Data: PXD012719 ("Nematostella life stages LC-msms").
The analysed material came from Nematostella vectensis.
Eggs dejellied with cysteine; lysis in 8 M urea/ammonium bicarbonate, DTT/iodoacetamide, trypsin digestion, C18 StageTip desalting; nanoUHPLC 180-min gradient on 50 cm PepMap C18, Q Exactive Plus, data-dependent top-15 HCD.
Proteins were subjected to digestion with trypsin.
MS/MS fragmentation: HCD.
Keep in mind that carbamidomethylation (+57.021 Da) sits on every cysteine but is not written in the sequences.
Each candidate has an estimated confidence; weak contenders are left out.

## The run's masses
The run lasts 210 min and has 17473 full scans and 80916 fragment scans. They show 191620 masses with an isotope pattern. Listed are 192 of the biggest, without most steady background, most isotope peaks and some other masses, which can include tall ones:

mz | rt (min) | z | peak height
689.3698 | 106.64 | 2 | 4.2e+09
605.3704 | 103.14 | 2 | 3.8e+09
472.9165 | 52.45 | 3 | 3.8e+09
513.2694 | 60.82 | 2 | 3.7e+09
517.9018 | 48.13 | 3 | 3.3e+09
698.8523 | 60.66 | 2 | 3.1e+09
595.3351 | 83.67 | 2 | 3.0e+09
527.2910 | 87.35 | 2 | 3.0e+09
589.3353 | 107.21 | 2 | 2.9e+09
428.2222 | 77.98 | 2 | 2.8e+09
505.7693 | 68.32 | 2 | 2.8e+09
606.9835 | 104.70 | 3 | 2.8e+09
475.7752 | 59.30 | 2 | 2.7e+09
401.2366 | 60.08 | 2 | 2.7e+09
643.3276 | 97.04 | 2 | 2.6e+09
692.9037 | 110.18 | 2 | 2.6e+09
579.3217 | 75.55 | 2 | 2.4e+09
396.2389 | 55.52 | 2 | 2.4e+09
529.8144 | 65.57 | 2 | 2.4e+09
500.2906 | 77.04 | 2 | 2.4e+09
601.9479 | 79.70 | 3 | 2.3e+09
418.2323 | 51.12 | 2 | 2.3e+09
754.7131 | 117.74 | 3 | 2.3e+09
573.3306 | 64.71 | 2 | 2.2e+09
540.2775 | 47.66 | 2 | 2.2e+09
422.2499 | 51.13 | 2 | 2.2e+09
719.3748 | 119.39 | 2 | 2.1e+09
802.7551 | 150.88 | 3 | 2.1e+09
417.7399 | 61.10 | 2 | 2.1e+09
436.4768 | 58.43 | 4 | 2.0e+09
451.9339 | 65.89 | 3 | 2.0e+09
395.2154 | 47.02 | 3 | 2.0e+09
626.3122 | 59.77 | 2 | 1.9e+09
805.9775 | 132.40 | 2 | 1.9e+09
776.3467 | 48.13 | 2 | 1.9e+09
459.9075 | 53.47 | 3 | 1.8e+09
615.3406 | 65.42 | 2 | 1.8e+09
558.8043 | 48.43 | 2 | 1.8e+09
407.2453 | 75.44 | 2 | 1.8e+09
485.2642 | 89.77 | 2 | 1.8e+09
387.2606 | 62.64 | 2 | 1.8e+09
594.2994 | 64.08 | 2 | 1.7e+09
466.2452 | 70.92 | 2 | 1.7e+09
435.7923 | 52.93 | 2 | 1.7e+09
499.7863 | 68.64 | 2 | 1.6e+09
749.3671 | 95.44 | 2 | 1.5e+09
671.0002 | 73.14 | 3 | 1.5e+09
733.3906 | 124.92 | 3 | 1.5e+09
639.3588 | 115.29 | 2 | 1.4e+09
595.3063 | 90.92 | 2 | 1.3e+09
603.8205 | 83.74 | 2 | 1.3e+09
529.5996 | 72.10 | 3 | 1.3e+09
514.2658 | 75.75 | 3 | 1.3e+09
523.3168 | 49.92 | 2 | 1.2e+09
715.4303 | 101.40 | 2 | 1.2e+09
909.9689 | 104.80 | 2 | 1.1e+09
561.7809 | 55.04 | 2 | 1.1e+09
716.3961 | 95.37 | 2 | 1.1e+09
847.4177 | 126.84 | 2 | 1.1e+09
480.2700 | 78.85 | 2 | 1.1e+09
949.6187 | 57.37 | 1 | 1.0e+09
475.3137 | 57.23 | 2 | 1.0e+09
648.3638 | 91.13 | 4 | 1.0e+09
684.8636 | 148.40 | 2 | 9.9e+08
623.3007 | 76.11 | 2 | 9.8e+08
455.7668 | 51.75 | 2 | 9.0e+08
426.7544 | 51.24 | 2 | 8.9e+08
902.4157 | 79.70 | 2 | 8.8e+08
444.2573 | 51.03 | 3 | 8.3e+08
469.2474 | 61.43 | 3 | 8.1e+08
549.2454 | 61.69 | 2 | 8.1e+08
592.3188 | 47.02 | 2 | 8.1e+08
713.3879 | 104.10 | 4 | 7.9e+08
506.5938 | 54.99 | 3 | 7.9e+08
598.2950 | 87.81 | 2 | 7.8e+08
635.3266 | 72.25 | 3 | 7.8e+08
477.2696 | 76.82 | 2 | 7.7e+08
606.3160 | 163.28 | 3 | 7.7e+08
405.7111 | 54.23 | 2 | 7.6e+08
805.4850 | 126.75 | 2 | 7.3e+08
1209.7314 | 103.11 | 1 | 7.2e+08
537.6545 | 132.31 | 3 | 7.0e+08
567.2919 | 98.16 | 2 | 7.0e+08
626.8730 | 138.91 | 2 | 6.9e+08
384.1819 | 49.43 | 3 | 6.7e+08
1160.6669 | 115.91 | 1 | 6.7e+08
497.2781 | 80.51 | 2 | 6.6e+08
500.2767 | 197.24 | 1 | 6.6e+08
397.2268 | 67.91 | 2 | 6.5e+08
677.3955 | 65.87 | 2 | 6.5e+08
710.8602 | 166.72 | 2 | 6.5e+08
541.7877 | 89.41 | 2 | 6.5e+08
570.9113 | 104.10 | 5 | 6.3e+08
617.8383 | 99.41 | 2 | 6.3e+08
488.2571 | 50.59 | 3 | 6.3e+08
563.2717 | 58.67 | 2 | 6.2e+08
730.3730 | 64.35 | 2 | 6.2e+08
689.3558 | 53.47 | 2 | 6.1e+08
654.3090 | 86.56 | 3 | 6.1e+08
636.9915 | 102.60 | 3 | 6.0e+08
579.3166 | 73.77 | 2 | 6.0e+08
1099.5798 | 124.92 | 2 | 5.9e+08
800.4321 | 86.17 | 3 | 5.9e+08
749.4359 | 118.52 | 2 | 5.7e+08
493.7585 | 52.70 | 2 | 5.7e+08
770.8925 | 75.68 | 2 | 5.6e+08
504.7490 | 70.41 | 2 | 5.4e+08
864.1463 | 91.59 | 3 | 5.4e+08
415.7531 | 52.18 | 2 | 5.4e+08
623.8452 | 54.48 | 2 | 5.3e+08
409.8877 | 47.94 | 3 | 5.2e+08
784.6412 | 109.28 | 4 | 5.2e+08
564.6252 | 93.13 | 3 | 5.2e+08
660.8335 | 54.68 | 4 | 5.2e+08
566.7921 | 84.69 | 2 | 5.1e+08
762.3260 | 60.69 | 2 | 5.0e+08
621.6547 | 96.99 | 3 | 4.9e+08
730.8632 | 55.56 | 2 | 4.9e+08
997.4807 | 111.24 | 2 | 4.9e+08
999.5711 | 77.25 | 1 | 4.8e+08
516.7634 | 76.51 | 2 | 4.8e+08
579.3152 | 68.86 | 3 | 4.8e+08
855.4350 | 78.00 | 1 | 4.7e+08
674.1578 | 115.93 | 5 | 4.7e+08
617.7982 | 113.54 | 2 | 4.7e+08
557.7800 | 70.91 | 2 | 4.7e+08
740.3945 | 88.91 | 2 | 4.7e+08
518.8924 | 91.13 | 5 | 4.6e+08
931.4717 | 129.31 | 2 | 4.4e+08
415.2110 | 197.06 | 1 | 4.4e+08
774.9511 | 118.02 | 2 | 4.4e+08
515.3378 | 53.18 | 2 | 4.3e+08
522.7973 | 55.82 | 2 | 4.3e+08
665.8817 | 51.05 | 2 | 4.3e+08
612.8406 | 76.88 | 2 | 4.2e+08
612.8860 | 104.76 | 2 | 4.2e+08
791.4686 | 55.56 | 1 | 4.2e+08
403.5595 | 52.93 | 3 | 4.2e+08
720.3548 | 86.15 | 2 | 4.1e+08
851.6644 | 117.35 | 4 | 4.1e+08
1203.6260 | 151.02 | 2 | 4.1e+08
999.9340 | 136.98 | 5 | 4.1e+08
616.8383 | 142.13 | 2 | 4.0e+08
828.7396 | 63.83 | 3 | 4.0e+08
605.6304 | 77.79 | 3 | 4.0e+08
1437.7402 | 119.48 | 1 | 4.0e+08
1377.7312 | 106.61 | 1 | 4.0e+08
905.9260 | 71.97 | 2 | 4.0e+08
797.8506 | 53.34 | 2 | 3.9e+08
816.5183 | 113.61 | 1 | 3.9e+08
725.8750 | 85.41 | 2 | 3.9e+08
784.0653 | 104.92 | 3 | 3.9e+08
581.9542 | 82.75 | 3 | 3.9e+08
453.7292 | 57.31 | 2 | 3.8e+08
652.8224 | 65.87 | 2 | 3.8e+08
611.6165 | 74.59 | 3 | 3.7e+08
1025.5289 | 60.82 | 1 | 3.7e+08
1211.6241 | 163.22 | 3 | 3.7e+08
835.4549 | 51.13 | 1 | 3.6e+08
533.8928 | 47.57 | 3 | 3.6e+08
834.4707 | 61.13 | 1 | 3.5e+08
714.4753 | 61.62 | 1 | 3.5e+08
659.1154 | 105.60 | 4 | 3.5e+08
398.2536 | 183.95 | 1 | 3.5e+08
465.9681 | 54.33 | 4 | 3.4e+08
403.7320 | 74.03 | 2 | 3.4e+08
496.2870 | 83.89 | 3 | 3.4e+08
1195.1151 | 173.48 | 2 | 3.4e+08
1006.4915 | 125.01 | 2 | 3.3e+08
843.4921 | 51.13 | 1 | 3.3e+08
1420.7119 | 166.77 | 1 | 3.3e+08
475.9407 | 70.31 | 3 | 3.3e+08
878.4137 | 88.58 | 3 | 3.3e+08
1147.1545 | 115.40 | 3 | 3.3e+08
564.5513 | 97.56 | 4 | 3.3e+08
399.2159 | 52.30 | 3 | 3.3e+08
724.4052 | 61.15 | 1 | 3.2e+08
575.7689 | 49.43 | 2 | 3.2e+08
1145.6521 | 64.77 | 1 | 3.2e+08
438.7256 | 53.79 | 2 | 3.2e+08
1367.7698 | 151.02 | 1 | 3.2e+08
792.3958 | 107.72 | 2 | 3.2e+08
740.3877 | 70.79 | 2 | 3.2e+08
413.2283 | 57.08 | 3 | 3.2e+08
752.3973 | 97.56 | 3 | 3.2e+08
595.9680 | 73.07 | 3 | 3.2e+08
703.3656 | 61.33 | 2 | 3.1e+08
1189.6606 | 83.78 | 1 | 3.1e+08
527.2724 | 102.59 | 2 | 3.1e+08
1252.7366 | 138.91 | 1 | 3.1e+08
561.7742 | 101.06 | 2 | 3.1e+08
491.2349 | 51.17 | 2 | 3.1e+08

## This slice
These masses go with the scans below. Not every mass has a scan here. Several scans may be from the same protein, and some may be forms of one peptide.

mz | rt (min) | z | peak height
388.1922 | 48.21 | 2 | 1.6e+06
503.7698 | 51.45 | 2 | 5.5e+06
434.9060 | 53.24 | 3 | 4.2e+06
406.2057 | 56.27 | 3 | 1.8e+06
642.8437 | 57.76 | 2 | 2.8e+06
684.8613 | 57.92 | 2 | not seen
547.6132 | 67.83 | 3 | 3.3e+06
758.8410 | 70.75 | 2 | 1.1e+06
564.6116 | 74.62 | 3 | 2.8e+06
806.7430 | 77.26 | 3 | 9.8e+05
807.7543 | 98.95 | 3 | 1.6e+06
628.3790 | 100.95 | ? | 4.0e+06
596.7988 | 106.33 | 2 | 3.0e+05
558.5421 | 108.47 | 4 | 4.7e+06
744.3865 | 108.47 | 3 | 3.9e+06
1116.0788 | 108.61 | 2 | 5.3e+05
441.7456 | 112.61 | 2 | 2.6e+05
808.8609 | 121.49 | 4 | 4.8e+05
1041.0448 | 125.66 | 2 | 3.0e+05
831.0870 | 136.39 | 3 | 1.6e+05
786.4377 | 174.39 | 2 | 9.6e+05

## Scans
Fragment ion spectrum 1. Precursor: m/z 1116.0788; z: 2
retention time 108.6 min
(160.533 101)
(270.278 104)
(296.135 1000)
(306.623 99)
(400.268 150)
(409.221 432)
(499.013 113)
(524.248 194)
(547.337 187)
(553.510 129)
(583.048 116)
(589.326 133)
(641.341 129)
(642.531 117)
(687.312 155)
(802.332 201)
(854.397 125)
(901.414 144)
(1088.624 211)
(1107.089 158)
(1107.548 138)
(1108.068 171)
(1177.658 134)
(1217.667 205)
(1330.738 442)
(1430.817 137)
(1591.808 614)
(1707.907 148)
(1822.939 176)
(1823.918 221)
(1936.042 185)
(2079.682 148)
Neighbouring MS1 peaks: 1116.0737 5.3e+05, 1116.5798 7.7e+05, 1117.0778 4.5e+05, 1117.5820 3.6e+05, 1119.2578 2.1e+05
Annotation: b_3 = 296.135 | y_3 = 400.268 | b_4 = 409.221 | b_5 = 524.248 | y_4 = 547.337 | b_6 = 687.312 | b_7 = 802.332 | b_8 = 901.414 | y_9 = 1088.624 | y_10 = 1217.667 | y_14 = 1707.907 | y_15 = 1822.939
Interpretation: TGHIDYDVLEQTAQLFRPK
Probability correct: 99%
Protein: glycine hydroxymethyltransferase (NEMVEDRAFT_v1g184037, A7S060)

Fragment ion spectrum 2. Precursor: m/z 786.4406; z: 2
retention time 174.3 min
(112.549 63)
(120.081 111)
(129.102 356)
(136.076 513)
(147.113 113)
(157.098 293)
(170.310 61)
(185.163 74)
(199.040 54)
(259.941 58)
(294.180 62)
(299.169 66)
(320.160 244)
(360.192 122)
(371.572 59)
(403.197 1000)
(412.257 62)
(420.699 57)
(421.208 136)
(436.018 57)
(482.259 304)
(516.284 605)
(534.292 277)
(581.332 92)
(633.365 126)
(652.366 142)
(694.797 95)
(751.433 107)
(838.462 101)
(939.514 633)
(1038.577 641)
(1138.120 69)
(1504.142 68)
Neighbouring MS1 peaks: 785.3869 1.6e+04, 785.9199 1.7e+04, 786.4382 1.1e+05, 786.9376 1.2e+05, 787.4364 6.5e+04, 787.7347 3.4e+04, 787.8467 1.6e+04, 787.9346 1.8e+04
Annotation: F immonium = 120.081 | a_1 = 129.102 | Y immonium = 136.076 | y_1 = 147.113 | b_1 = 157.098 | y_2 = 294.180 | b_2 = 320.160 | b_3-H2O = 403.197 | b_3 = 421.208 | y_4 = 482.259 | b_4-H2O = 516.284 | b_4 = 534.292 | y_5 = 581.332 | b_5 = 633.365 | y_6 = 652.366 | y_7 = 751.433 | y_8 = 838.462 | y_9 = 939.514 | y_10 = 1038.577
Interpretation: (+43.01)-LYTLVTSVAVSTFK
Probability correct: 90%
Protein: Large ribosomal subunit protein eL31 (NEMVEDRAFT_v1g235042, A7S786)

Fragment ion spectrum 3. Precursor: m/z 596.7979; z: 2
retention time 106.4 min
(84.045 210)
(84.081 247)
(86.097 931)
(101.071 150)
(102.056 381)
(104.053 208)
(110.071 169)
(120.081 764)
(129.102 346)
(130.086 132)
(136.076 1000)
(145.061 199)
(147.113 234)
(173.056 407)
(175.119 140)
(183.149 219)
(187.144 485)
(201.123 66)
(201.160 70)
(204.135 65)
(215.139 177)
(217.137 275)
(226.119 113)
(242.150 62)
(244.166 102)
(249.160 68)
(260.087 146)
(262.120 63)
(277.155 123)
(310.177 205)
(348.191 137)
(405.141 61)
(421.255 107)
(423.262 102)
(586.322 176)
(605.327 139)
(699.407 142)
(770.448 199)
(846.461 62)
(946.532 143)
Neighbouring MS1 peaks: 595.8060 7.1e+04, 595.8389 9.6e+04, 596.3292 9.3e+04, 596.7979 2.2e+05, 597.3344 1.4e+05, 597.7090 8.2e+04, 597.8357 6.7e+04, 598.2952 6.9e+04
Annotation: E-H2O immonium = 84.045 | K-NH3 immonium = 84.081 | L/I immonium = 86.097 | E immonium = 102.056 | y_1-H2O = 129.102 | y_1-NH3 = 130.086 | Y immonium = 136.076 | a_1 = 145.061 | y_1 = 147.113 | b_1 = 173.056 | IY-CO internal = 249.160 | b_2 = 260.087 | IY internal = 277.155 | y_2 = 310.177 | YAI internal = 348.191 | b_3-H2O = 405.141 | y_3 = 423.262 | y_4 = 586.322 | y_5 = 699.407 | y_6 = 770.448
Interpretation: (+43.01)-ESYAIYIYK
Probability correct: 85%
Competing matches: other (15%)
Protein: Histone H4 (NEMVEDRAFT_v1g118965, A7SHX4)

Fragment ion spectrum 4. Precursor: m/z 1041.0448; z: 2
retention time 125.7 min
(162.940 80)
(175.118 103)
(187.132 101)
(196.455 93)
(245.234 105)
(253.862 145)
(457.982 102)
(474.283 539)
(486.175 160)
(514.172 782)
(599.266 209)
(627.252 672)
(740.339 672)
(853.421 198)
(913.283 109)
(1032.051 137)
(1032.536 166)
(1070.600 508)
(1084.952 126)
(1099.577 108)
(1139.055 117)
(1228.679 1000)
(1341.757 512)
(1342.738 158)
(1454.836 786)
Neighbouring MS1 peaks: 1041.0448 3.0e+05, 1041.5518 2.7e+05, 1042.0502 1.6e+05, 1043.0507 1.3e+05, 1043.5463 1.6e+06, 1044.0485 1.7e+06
Annotation: y_1 = 175.118 | y_3 = 474.283 | a_4 = 486.175 | b_4 = 514.172 | b_5 = 627.252 | b_6 = 740.339 | b_7 = 853.421 | prec-H2O++ = 1032.051 | prec-NH3++ = 1032.536 | y_9 = 1070.600 | y_11 = 1228.679 | y_12 = 1341.757 | y_13 = 1454.836
Interpretation: CTDHIIIGTPGTLLDWIR
Probability correct: 90%
Protein: RNA helicase (NEMVEDRAFT_v1g89179, A7RPJ2)

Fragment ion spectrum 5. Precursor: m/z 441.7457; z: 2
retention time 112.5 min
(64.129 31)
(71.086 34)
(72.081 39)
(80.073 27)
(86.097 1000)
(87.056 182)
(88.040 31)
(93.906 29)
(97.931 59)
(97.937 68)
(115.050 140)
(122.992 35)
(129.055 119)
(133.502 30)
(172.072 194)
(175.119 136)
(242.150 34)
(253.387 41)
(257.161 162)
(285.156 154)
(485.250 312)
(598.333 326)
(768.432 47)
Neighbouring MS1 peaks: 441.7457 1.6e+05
Annotation: L/I immonium = 86.097 | a_1 = 87.056 | b_1 = 115.050 | b_2 = 172.072 | y_1 = 175.119 | a_3 = 257.161 | b_3 = 285.156 | y_3 = 485.250 | y_4 = 598.333
Interpretation: (+43.01)-AGLIFYR
Probability correct: 85%
Competing matches: other (15%)
Protein: glycine hydroxymethyltransferase (NEMVEDRAFT_v1g184037, A7S060)

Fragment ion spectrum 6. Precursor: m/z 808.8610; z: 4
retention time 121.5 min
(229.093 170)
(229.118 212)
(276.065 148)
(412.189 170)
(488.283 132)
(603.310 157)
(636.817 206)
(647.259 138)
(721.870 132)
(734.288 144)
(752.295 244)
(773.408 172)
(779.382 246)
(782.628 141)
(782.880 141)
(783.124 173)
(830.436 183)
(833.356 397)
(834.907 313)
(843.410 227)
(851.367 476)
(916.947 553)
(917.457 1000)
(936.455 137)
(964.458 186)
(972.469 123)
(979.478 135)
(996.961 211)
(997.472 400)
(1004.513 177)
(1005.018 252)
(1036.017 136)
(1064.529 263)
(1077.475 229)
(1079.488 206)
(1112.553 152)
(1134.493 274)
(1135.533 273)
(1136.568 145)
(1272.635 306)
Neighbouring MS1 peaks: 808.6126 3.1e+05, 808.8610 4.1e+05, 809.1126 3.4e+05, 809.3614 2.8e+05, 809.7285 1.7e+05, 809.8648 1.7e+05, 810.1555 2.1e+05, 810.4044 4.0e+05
Annotation: NN internal = 229.093 | LD internal = 229.118 | DC internal = 276.065 | y_4 = 488.283 | y_5 = 603.310 | y_12++ = 636.817 | b_5-H2O = 647.259 | y_14++ = 721.870 | b_6-H2O = 734.288 | b_6 = 752.295 | y_7 = 773.408 | y_15++ = 779.382 | y_8 = 830.436 | b_7-H2O = 833.356 | y_16-NH3++ = 834.907 | y_16++ = 843.410 | b_7 = 851.367 | y_17++ = 916.947 | y_9 = 917.457 | a_8 = 936.455 | b_8 = 964.458 | y_18++ = 996.961 | y_10 = 1064.529 | b_9 = 1079.488 | y_20++ = 1134.493 | y_12 = 1272.635
Interpretation: YNHSYSVLDCCFQDAVHAFSGGLDNNLK selected as M+1
Probability correct: 99%
Protein: Mitotic checkpoint protein BUB3 (NEMVEDRAFT_v1g226653, A7RYP7)

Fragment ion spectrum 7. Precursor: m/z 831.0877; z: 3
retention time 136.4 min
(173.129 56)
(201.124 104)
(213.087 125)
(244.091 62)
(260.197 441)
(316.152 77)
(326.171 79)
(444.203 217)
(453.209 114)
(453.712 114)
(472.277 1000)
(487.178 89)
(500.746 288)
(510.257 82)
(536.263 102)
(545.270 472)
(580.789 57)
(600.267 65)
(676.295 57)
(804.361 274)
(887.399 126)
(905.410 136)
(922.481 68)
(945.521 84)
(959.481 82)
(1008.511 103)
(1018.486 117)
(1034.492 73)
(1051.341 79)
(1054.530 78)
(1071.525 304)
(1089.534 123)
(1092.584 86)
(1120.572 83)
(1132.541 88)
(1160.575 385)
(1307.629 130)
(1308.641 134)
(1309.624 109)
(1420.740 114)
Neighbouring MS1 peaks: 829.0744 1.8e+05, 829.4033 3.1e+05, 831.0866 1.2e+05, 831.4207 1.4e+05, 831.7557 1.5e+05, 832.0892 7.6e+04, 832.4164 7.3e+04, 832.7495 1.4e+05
Annotation: PD internal = 213.087 | NE internal = 244.091 | y_2 = 260.197 | DIP internal = 326.171 | b_8-H2O++ = 444.203 | b_8++ = 453.209 | b_8++ M+1 = 453.712 | y_4 = 472.277 | NEQD internal = 487.178 | b_9-H2O++ = 500.746 | y_9++ = 536.263 | b_10++ = 545.270 | b_11++ = 580.789 | b_6 = 676.295 | b_7 = 804.361 | b_8-H2O = 887.399 | b_8 = 905.410 | y_18-H2O++ = 1008.511 | b_9 = 1018.486 | y_9 = 1071.525 | b_10 = 1089.534 | b_11 = 1160.575 | b_12 = 1307.629 | b_12 M+1 = 1308.641 | b_13 = 1420.740
Interpretation: RGDEFAQTLAAFINEQDIPDLK
Probability correct: 90%
Protein: 6-phosphofructo-2-kinase domain-containing protein (NEMVEDRAFT_v1g172607, A7SNT5)

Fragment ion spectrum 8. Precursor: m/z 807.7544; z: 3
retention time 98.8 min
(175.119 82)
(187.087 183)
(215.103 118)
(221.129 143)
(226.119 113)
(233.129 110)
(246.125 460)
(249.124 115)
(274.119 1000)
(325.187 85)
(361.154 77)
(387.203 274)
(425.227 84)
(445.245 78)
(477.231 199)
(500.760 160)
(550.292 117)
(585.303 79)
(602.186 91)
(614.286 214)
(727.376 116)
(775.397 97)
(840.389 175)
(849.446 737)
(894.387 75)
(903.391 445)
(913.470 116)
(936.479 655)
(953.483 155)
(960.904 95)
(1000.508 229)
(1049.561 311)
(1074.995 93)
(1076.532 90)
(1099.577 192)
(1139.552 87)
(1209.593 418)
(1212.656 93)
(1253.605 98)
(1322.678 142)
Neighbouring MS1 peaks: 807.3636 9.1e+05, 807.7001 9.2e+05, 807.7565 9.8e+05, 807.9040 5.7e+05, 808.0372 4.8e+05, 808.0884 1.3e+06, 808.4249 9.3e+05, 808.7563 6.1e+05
Annotation: y_1 = 175.119 | b_2 = 215.103 | PQ internal = 226.119 | PQV internal = 325.187 | CLS internal = 361.154 | y_7++ = 425.227 | b_9++ = 500.760 | b_10++ = 550.292 | PYPQV internal = 585.303 | b_7 = 775.397 | y_7 = 849.446 | y_8 = 936.479 | b_9 = 1000.508 | y_9 = 1049.561 | b_10 = 1099.577 | y_10 = 1209.593 | b_11 = 1212.656 | y_11 = 1322.678
Interpretation: VDATKPYPQVICLSPTYELAR
Probability correct: 90%
Protein: RNA helicase (NEMVEDRAFT_v1g89179, A7RPJ2)
Probably co-isolated: SWLLDPDCNDQYSVIHSAGDK [z=3] - b_2 = 274.119 | b_3 = 387.203 | y_5 = 477.231 | y_6 = 614.286 | y_7 = 727.376 | y_9 = 913.470 | y_10 = 1076.532

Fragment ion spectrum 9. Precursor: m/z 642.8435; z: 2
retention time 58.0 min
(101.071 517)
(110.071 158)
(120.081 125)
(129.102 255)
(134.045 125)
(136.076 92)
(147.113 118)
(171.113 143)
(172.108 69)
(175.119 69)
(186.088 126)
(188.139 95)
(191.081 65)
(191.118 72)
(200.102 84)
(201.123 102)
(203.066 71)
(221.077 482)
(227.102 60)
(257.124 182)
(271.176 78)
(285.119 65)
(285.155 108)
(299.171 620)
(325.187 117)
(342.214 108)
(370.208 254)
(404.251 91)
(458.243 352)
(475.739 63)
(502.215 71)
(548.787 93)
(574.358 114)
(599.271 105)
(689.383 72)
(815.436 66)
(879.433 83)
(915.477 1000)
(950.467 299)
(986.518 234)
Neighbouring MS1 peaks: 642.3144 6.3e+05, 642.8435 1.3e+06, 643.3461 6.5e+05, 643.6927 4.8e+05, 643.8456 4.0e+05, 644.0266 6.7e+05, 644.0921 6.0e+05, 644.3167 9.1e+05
Annotation: Q immonium = 101.071 | y_1-H2O = 129.102 | y_1 = 147.113 | b_2 = 171.113 | QA-CO internal = 172.108 | GQ internal = 186.088 | QA internal = 200.102 | IS internal = 201.123 | PE internal = 227.102 | GQA internal = 257.124 | a_3 = 271.176 | b_3 = 299.171 | a_4 = 342.214 | b_4 = 370.208 | y_4 = 404.251 | y_9++ = 458.243 | y_11-H2O++ = 548.787 | y_6 = 574.358 | PEDGIS internal = 599.271 | y_7 = 689.383 | y_9 = 915.477 | y_10 = 986.518
Interpretation: LGQAPEDGISAVK
Probability correct: 99%
Protein: Mitotic checkpoint protein BUB3 (NEMVEDRAFT_v1g226653, A7RYP7)

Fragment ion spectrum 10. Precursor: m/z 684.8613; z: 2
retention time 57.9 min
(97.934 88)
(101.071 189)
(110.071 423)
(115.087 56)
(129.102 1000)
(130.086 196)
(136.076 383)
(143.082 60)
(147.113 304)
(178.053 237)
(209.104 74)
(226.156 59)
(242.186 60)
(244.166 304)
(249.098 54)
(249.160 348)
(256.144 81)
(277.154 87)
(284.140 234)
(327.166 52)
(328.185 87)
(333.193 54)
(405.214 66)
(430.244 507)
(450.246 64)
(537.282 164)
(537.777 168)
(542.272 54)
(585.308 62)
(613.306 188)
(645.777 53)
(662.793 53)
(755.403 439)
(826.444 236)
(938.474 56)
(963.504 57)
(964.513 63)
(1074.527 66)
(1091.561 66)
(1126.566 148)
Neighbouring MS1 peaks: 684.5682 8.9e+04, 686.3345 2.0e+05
Annotation: Q immonium = 101.071 | H immonium = 110.071 | y_1-H2O = 129.102 | y_1-NH3 = 130.086 | Y immonium = 136.076 | y_1 = 147.113 | HA internal = 209.104 | a_2 = 249.160 | PW-CO internal = 256.144 | b_2 = 277.154 | PW internal = 284.140 | y_2 = 333.193 | b_3 = 405.214 | y_3 = 430.244 | IQHA internal = 450.246 | y_9-H2O++ = 537.282 | y_9-NH3++ = 537.777 | b_4 = 542.272 | b_5 = 613.306 | y_6 = 755.403 | y_7 = 826.444 | b_8 = 938.474 | y_8 = 963.504 | y_8 M+1 = 964.513 | y_9-NH3 = 1074.527 | y_9 = 1091.561
Interpretation: YIQHAPVEPWK selected as M+1
Probability correct: 99%
Protein: 6-phosphofructo-2-kinase domain-containing protein (NEMVEDRAFT_v1g172607, A7SNT5)

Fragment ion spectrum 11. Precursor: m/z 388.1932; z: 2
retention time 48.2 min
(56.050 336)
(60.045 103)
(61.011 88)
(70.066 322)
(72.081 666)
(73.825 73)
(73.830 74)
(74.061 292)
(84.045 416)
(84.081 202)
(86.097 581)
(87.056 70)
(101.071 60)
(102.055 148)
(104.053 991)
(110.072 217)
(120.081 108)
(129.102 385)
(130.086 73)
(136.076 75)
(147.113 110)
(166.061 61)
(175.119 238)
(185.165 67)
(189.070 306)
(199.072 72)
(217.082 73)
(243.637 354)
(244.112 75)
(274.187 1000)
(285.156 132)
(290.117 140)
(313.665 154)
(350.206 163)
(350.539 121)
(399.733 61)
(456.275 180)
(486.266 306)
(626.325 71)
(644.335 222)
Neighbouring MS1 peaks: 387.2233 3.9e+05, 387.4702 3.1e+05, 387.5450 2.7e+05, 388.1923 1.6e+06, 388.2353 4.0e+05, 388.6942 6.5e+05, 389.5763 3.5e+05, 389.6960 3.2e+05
Annotation: P immonium = 70.066 | V immonium = 72.081 | T immonium = 74.061 | M immonium = 104.053 | y_1 = 175.119 | b_2 = 189.070 | y_4++ = 243.637 | y_2 = 274.187 | y_5-H2O++ = 285.156 | b_3 = 290.117 | y_6-H2O++ = 313.665 | y_4 = 486.266 | y_6-H2O = 626.325 | y_6 = 644.335
Interpretation: MGTPDVR
Probability correct: 95%
Protein: Large ribosomal subunit protein eL31 (NEMVEDRAFT_v1g235042, A7S786)

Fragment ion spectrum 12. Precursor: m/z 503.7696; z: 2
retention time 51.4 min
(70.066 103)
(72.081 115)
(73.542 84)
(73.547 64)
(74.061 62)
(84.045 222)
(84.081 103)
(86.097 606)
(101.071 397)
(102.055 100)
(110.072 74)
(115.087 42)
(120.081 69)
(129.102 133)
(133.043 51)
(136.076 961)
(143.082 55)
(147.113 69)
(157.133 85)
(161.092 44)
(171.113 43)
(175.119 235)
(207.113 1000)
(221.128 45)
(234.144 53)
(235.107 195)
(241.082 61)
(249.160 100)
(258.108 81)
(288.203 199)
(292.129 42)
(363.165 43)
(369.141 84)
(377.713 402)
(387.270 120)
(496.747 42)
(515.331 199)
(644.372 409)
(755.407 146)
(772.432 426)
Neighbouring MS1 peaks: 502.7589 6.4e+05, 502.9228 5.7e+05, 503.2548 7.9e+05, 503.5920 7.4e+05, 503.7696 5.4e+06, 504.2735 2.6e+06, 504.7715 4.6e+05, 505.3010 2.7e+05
Annotation: V immonium = 72.081 | E-H2O immonium = 84.045 | L/I immonium = 86.097 | Q immonium = 101.071 | E immonium = 102.055 | Y immonium = 136.076 | y_1 = 175.119 | a_2 = 207.113 | b_2 = 235.107 | QE internal = 258.108 | y_2 = 288.203 | YQ internal = 292.129 | b_3 = 363.165 | y_6-H2O++ = 377.713 | y_3 = 387.270 | y_4 = 515.331 | y_5 = 644.372 | y_6-NH3 = 755.407 | y_6 = 772.432
Interpretation: AYQEQVLR
Probability correct: 99%
Protein: glycine hydroxymethyltransferase (NEMVEDRAFT_v1g184037, A7S060)

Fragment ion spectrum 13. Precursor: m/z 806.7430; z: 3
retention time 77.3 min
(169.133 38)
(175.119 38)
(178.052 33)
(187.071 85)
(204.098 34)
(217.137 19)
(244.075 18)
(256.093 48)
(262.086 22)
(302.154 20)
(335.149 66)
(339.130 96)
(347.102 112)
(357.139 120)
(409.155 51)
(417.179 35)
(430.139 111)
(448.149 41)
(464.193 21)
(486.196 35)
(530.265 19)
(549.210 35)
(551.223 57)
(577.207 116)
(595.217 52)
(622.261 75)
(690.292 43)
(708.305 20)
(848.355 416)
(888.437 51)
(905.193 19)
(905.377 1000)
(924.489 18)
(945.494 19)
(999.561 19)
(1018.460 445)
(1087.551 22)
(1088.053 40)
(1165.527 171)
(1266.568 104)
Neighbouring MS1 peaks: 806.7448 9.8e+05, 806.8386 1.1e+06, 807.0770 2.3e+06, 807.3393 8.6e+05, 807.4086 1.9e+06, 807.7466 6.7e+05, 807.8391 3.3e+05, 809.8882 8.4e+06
Annotation: y_1 = 175.119 | a_2 = 217.137 | b_3 = 302.154 | b_5 = 530.265 | y_16++ = 888.437 | y_20++ = 1087.551 | y_20++ M+1 = 1088.053
Interpretation: LMGLDLPHGGHLTHGFMSDVKR
Probability correct: 60%
Competing matches: other (40%)
Protein: glycine hydroxymethyltransferase (NEMVEDRAFT_v1g184037, A7S060), if the peptide is right

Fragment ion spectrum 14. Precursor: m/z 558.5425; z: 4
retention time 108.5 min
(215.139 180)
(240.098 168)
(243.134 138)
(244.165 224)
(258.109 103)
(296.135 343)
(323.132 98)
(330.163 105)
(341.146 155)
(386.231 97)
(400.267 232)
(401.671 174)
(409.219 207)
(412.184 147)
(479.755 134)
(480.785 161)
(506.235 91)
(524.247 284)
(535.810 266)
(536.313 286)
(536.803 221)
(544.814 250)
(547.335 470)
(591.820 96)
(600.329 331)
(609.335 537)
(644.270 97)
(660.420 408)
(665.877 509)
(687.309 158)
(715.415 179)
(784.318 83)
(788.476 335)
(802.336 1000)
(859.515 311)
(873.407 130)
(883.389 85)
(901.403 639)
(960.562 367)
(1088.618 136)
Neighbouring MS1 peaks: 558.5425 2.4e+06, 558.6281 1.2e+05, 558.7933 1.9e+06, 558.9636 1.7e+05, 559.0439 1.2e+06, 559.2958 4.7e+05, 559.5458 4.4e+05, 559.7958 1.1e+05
The same neutral mass as scan 1, at another charge and at about the same time. Recurring here: that scan's b_4, b_5, b_6, b_7, b_8, y_3, y_4 and y_9.
Annotation: LE-CO internal = 215.139 | EQ-H2O internal = 240.098 | LE internal = 243.134 | y_2 = 244.165 | EQ internal = 258.109 | b_3 = 296.135 | y_6-NH3++ = 386.231 | y_3 = 400.267 | b_7++ = 401.671 | b_4 = 409.219 | y_8++ = 480.785 | b_5-H2O = 506.235 | b_5 = 524.247 | y_9-H2O++ = 535.810 | y_9-H2O++ M+1 = 536.313 | y_9++ = 544.814 | y_4 = 547.335 | y_10-H2O++ = 600.329 | y_10++ = 609.335 | y_5 = 660.420 | y_11++ = 665.877 | b_6 = 687.309 | y_12++ = 715.415 | y_6 = 788.476 | b_7 = 802.336 | y_7 = 859.515 | a_8 = 873.407 | b_8-H2O = 883.389 | b_8 = 901.403 | y_8 = 960.562 | y_9 = 1088.618
Interpretation: TGHIDYDVLEQTAQLFRPK
Probability correct: 99%
Protein: glycine hydroxymethyltransferase (NEMVEDRAFT_v1g184037, A7S060)

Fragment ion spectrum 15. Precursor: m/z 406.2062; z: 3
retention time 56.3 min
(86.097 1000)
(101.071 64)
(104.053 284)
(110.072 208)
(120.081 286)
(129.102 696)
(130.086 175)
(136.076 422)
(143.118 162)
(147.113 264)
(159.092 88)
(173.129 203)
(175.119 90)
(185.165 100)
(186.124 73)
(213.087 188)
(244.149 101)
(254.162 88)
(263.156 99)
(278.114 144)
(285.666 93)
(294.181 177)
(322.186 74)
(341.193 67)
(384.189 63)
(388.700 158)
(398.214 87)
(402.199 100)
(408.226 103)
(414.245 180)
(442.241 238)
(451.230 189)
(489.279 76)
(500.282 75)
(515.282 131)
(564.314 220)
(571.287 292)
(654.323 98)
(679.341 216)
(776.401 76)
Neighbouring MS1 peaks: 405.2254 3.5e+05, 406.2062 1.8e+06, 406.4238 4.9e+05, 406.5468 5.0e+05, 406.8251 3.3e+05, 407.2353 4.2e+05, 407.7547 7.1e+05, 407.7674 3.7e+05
Annotation: L/I immonium = 86.097 | M immonium = 104.053 | F immonium = 120.081 | y_1-H2O = 129.102 | y_1-NH3 = 130.086 | Y immonium = 136.076 | y_1 = 147.113 | GK internal = 186.124 | YN internal = 278.114 | y_2 = 294.181 | b_4-H2O = 384.189 | b_4 = 402.199 | y_3 = 408.226 | b_5 = 515.282 | y_4 = 571.287
Interpretation: TGKDIMYNFK
Probability correct: 99%
Protein: glycine hydroxymethyltransferase (NEMVEDRAFT_v1g184037, A7S060)

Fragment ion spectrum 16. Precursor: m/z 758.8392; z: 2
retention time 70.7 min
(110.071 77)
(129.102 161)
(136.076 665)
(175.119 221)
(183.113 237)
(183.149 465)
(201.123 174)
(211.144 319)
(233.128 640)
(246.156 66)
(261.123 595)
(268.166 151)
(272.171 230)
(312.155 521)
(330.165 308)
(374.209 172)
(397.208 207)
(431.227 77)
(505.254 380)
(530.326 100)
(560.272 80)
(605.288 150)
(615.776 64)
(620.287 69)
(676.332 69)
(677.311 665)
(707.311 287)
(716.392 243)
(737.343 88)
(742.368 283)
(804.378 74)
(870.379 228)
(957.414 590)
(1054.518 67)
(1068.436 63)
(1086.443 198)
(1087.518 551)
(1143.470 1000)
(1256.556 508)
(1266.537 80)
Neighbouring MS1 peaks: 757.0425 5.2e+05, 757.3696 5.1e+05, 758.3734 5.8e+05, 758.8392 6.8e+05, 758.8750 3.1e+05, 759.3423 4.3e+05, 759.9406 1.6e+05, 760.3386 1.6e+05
Annotation: Y immonium = 136.076 | y_1 = 175.119 | PL-CO internal = 183.149 | PL internal = 211.144 | a_2 = 233.128 | y_2 = 246.156 | b_2 = 261.123 | PLG internal = 268.166 | b_3 = 374.209 | PLGE internal = 397.208 | b_4 = 431.227 | y_4 = 505.254 | b_5 = 560.272 | y_5 = 620.287 | y_12++ = 677.311 | y_6 = 707.311 | y_7 = 870.379 | y_8 = 957.414 | y_9-H2O = 1068.436 | y_9 = 1086.443 | y_10 = 1143.470 | y_11 = 1256.556
Interpretation: YPLGESYSDVCAR
Probability correct: 99%
Protein: 6-phosphofructo-2-kinase domain-containing protein (NEMVEDRAFT_v1g172607, A7SNT5)

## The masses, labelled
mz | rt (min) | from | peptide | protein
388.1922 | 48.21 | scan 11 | MGTPDVR | Large ribosomal subunit protein eL31 (A7S786)
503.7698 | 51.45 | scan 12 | AYQEQVLR | glycine hydroxymethyltransferase (A7S060)
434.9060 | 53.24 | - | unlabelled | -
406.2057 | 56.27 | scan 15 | TGKDIMYNFK | glycine hydroxymethyltransferase (A7S060)
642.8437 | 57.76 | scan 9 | LGQAPEDGISAVK | Mitotic checkpoint protein BUB3 (A7RYP7)
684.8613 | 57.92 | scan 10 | YIQHAPVEPWK selected as M+1 | 6-phosphofructo-2-kinase domain-containing protein (A7SNT5)
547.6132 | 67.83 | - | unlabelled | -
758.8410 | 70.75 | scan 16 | YPLGESYSDVCAR | 6-phosphofructo-2-kinase domain-containing protein (A7SNT5)
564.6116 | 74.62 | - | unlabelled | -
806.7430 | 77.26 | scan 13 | LMGLDLPHGGHLTHGFMSDVKR (uncertain) | glycine hydroxymethyltransferase (A7S060), if the peptide is right
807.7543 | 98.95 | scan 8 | VDATKPYPQVICLSPTYELAR | RNA helicase (A7RPJ2)
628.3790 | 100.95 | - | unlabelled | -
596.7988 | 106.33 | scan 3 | (+43.01)-ESYAIYIYK | Histone H4 (A7SHX4)
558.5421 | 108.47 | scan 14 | TGHIDYDVLEQTAQLFRPK | glycine hydroxymethyltransferase (A7S060)
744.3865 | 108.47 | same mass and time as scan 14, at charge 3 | TGHIDYDVLEQTAQLFRPK | glycine hydroxymethyltransferase (A7S060)
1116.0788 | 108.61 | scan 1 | TGHIDYDVLEQTAQLFRPK | glycine hydroxymethyltransferase (A7S060)
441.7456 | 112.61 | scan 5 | (+43.01)-AGLIFYR | glycine hydroxymethyltransferase (A7S060)
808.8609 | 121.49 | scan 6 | YNHSYSVLDCCFQDAVHAFSGGLDNNLK selected as M+1 | Mitotic checkpoint protein BUB3 (A7RYP7)
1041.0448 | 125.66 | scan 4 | CTDHIIIGTPGTLLDWIR | RNA helicase (A7RPJ2)
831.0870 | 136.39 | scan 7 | RGDEFAQTLAAFINEQDIPDLK | 6-phosphofructo-2-kinase domain-containing protein (A7SNT5)
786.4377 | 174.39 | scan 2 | (+43.01)-LYTLVTSVAVSTFK | Large ribosomal subunit protein eL31 (A7S786)

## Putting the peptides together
- Scans 1, 5, 12, 14 and 15: 4 peptides of glycine hydroxymethyltransferase (NEMVEDRAFT_v1g184037, A7S060). These scans cover residues 191-209, 277-283, 293-302 and 339-346 of its 417 residues. Scan 13 may belong here too.
- Scans 2 and 11: 2 peptides of Large ribosomal subunit protein eL31 (NEMVEDRAFT_v1g235042, A7S786). These scans cover residues 54-60 and 99-112 of its 123 residues.
- Scans 4 and 8: 2 peptides of RNA helicase (NEMVEDRAFT_v1g89179, A7RPJ2). These scans cover residues 110-130 and 163-180 of its 433 residues.
- Scans 6 and 9: 2 peptides of Mitotic checkpoint protein BUB3 (NEMVEDRAFT_v1g226653, A7RYP7). These scans cover residues 11-23 and 55-82 of its 326 residues.
- Scans 7, 10 and 16: 3 peptides of 6-phosphofructo-2-kinase domain-containing protein (NEMVEDRAFT_v1g172607, A7SNT5). These scans cover residues 309-330, 345-355 and 393-405 of its 481 residues.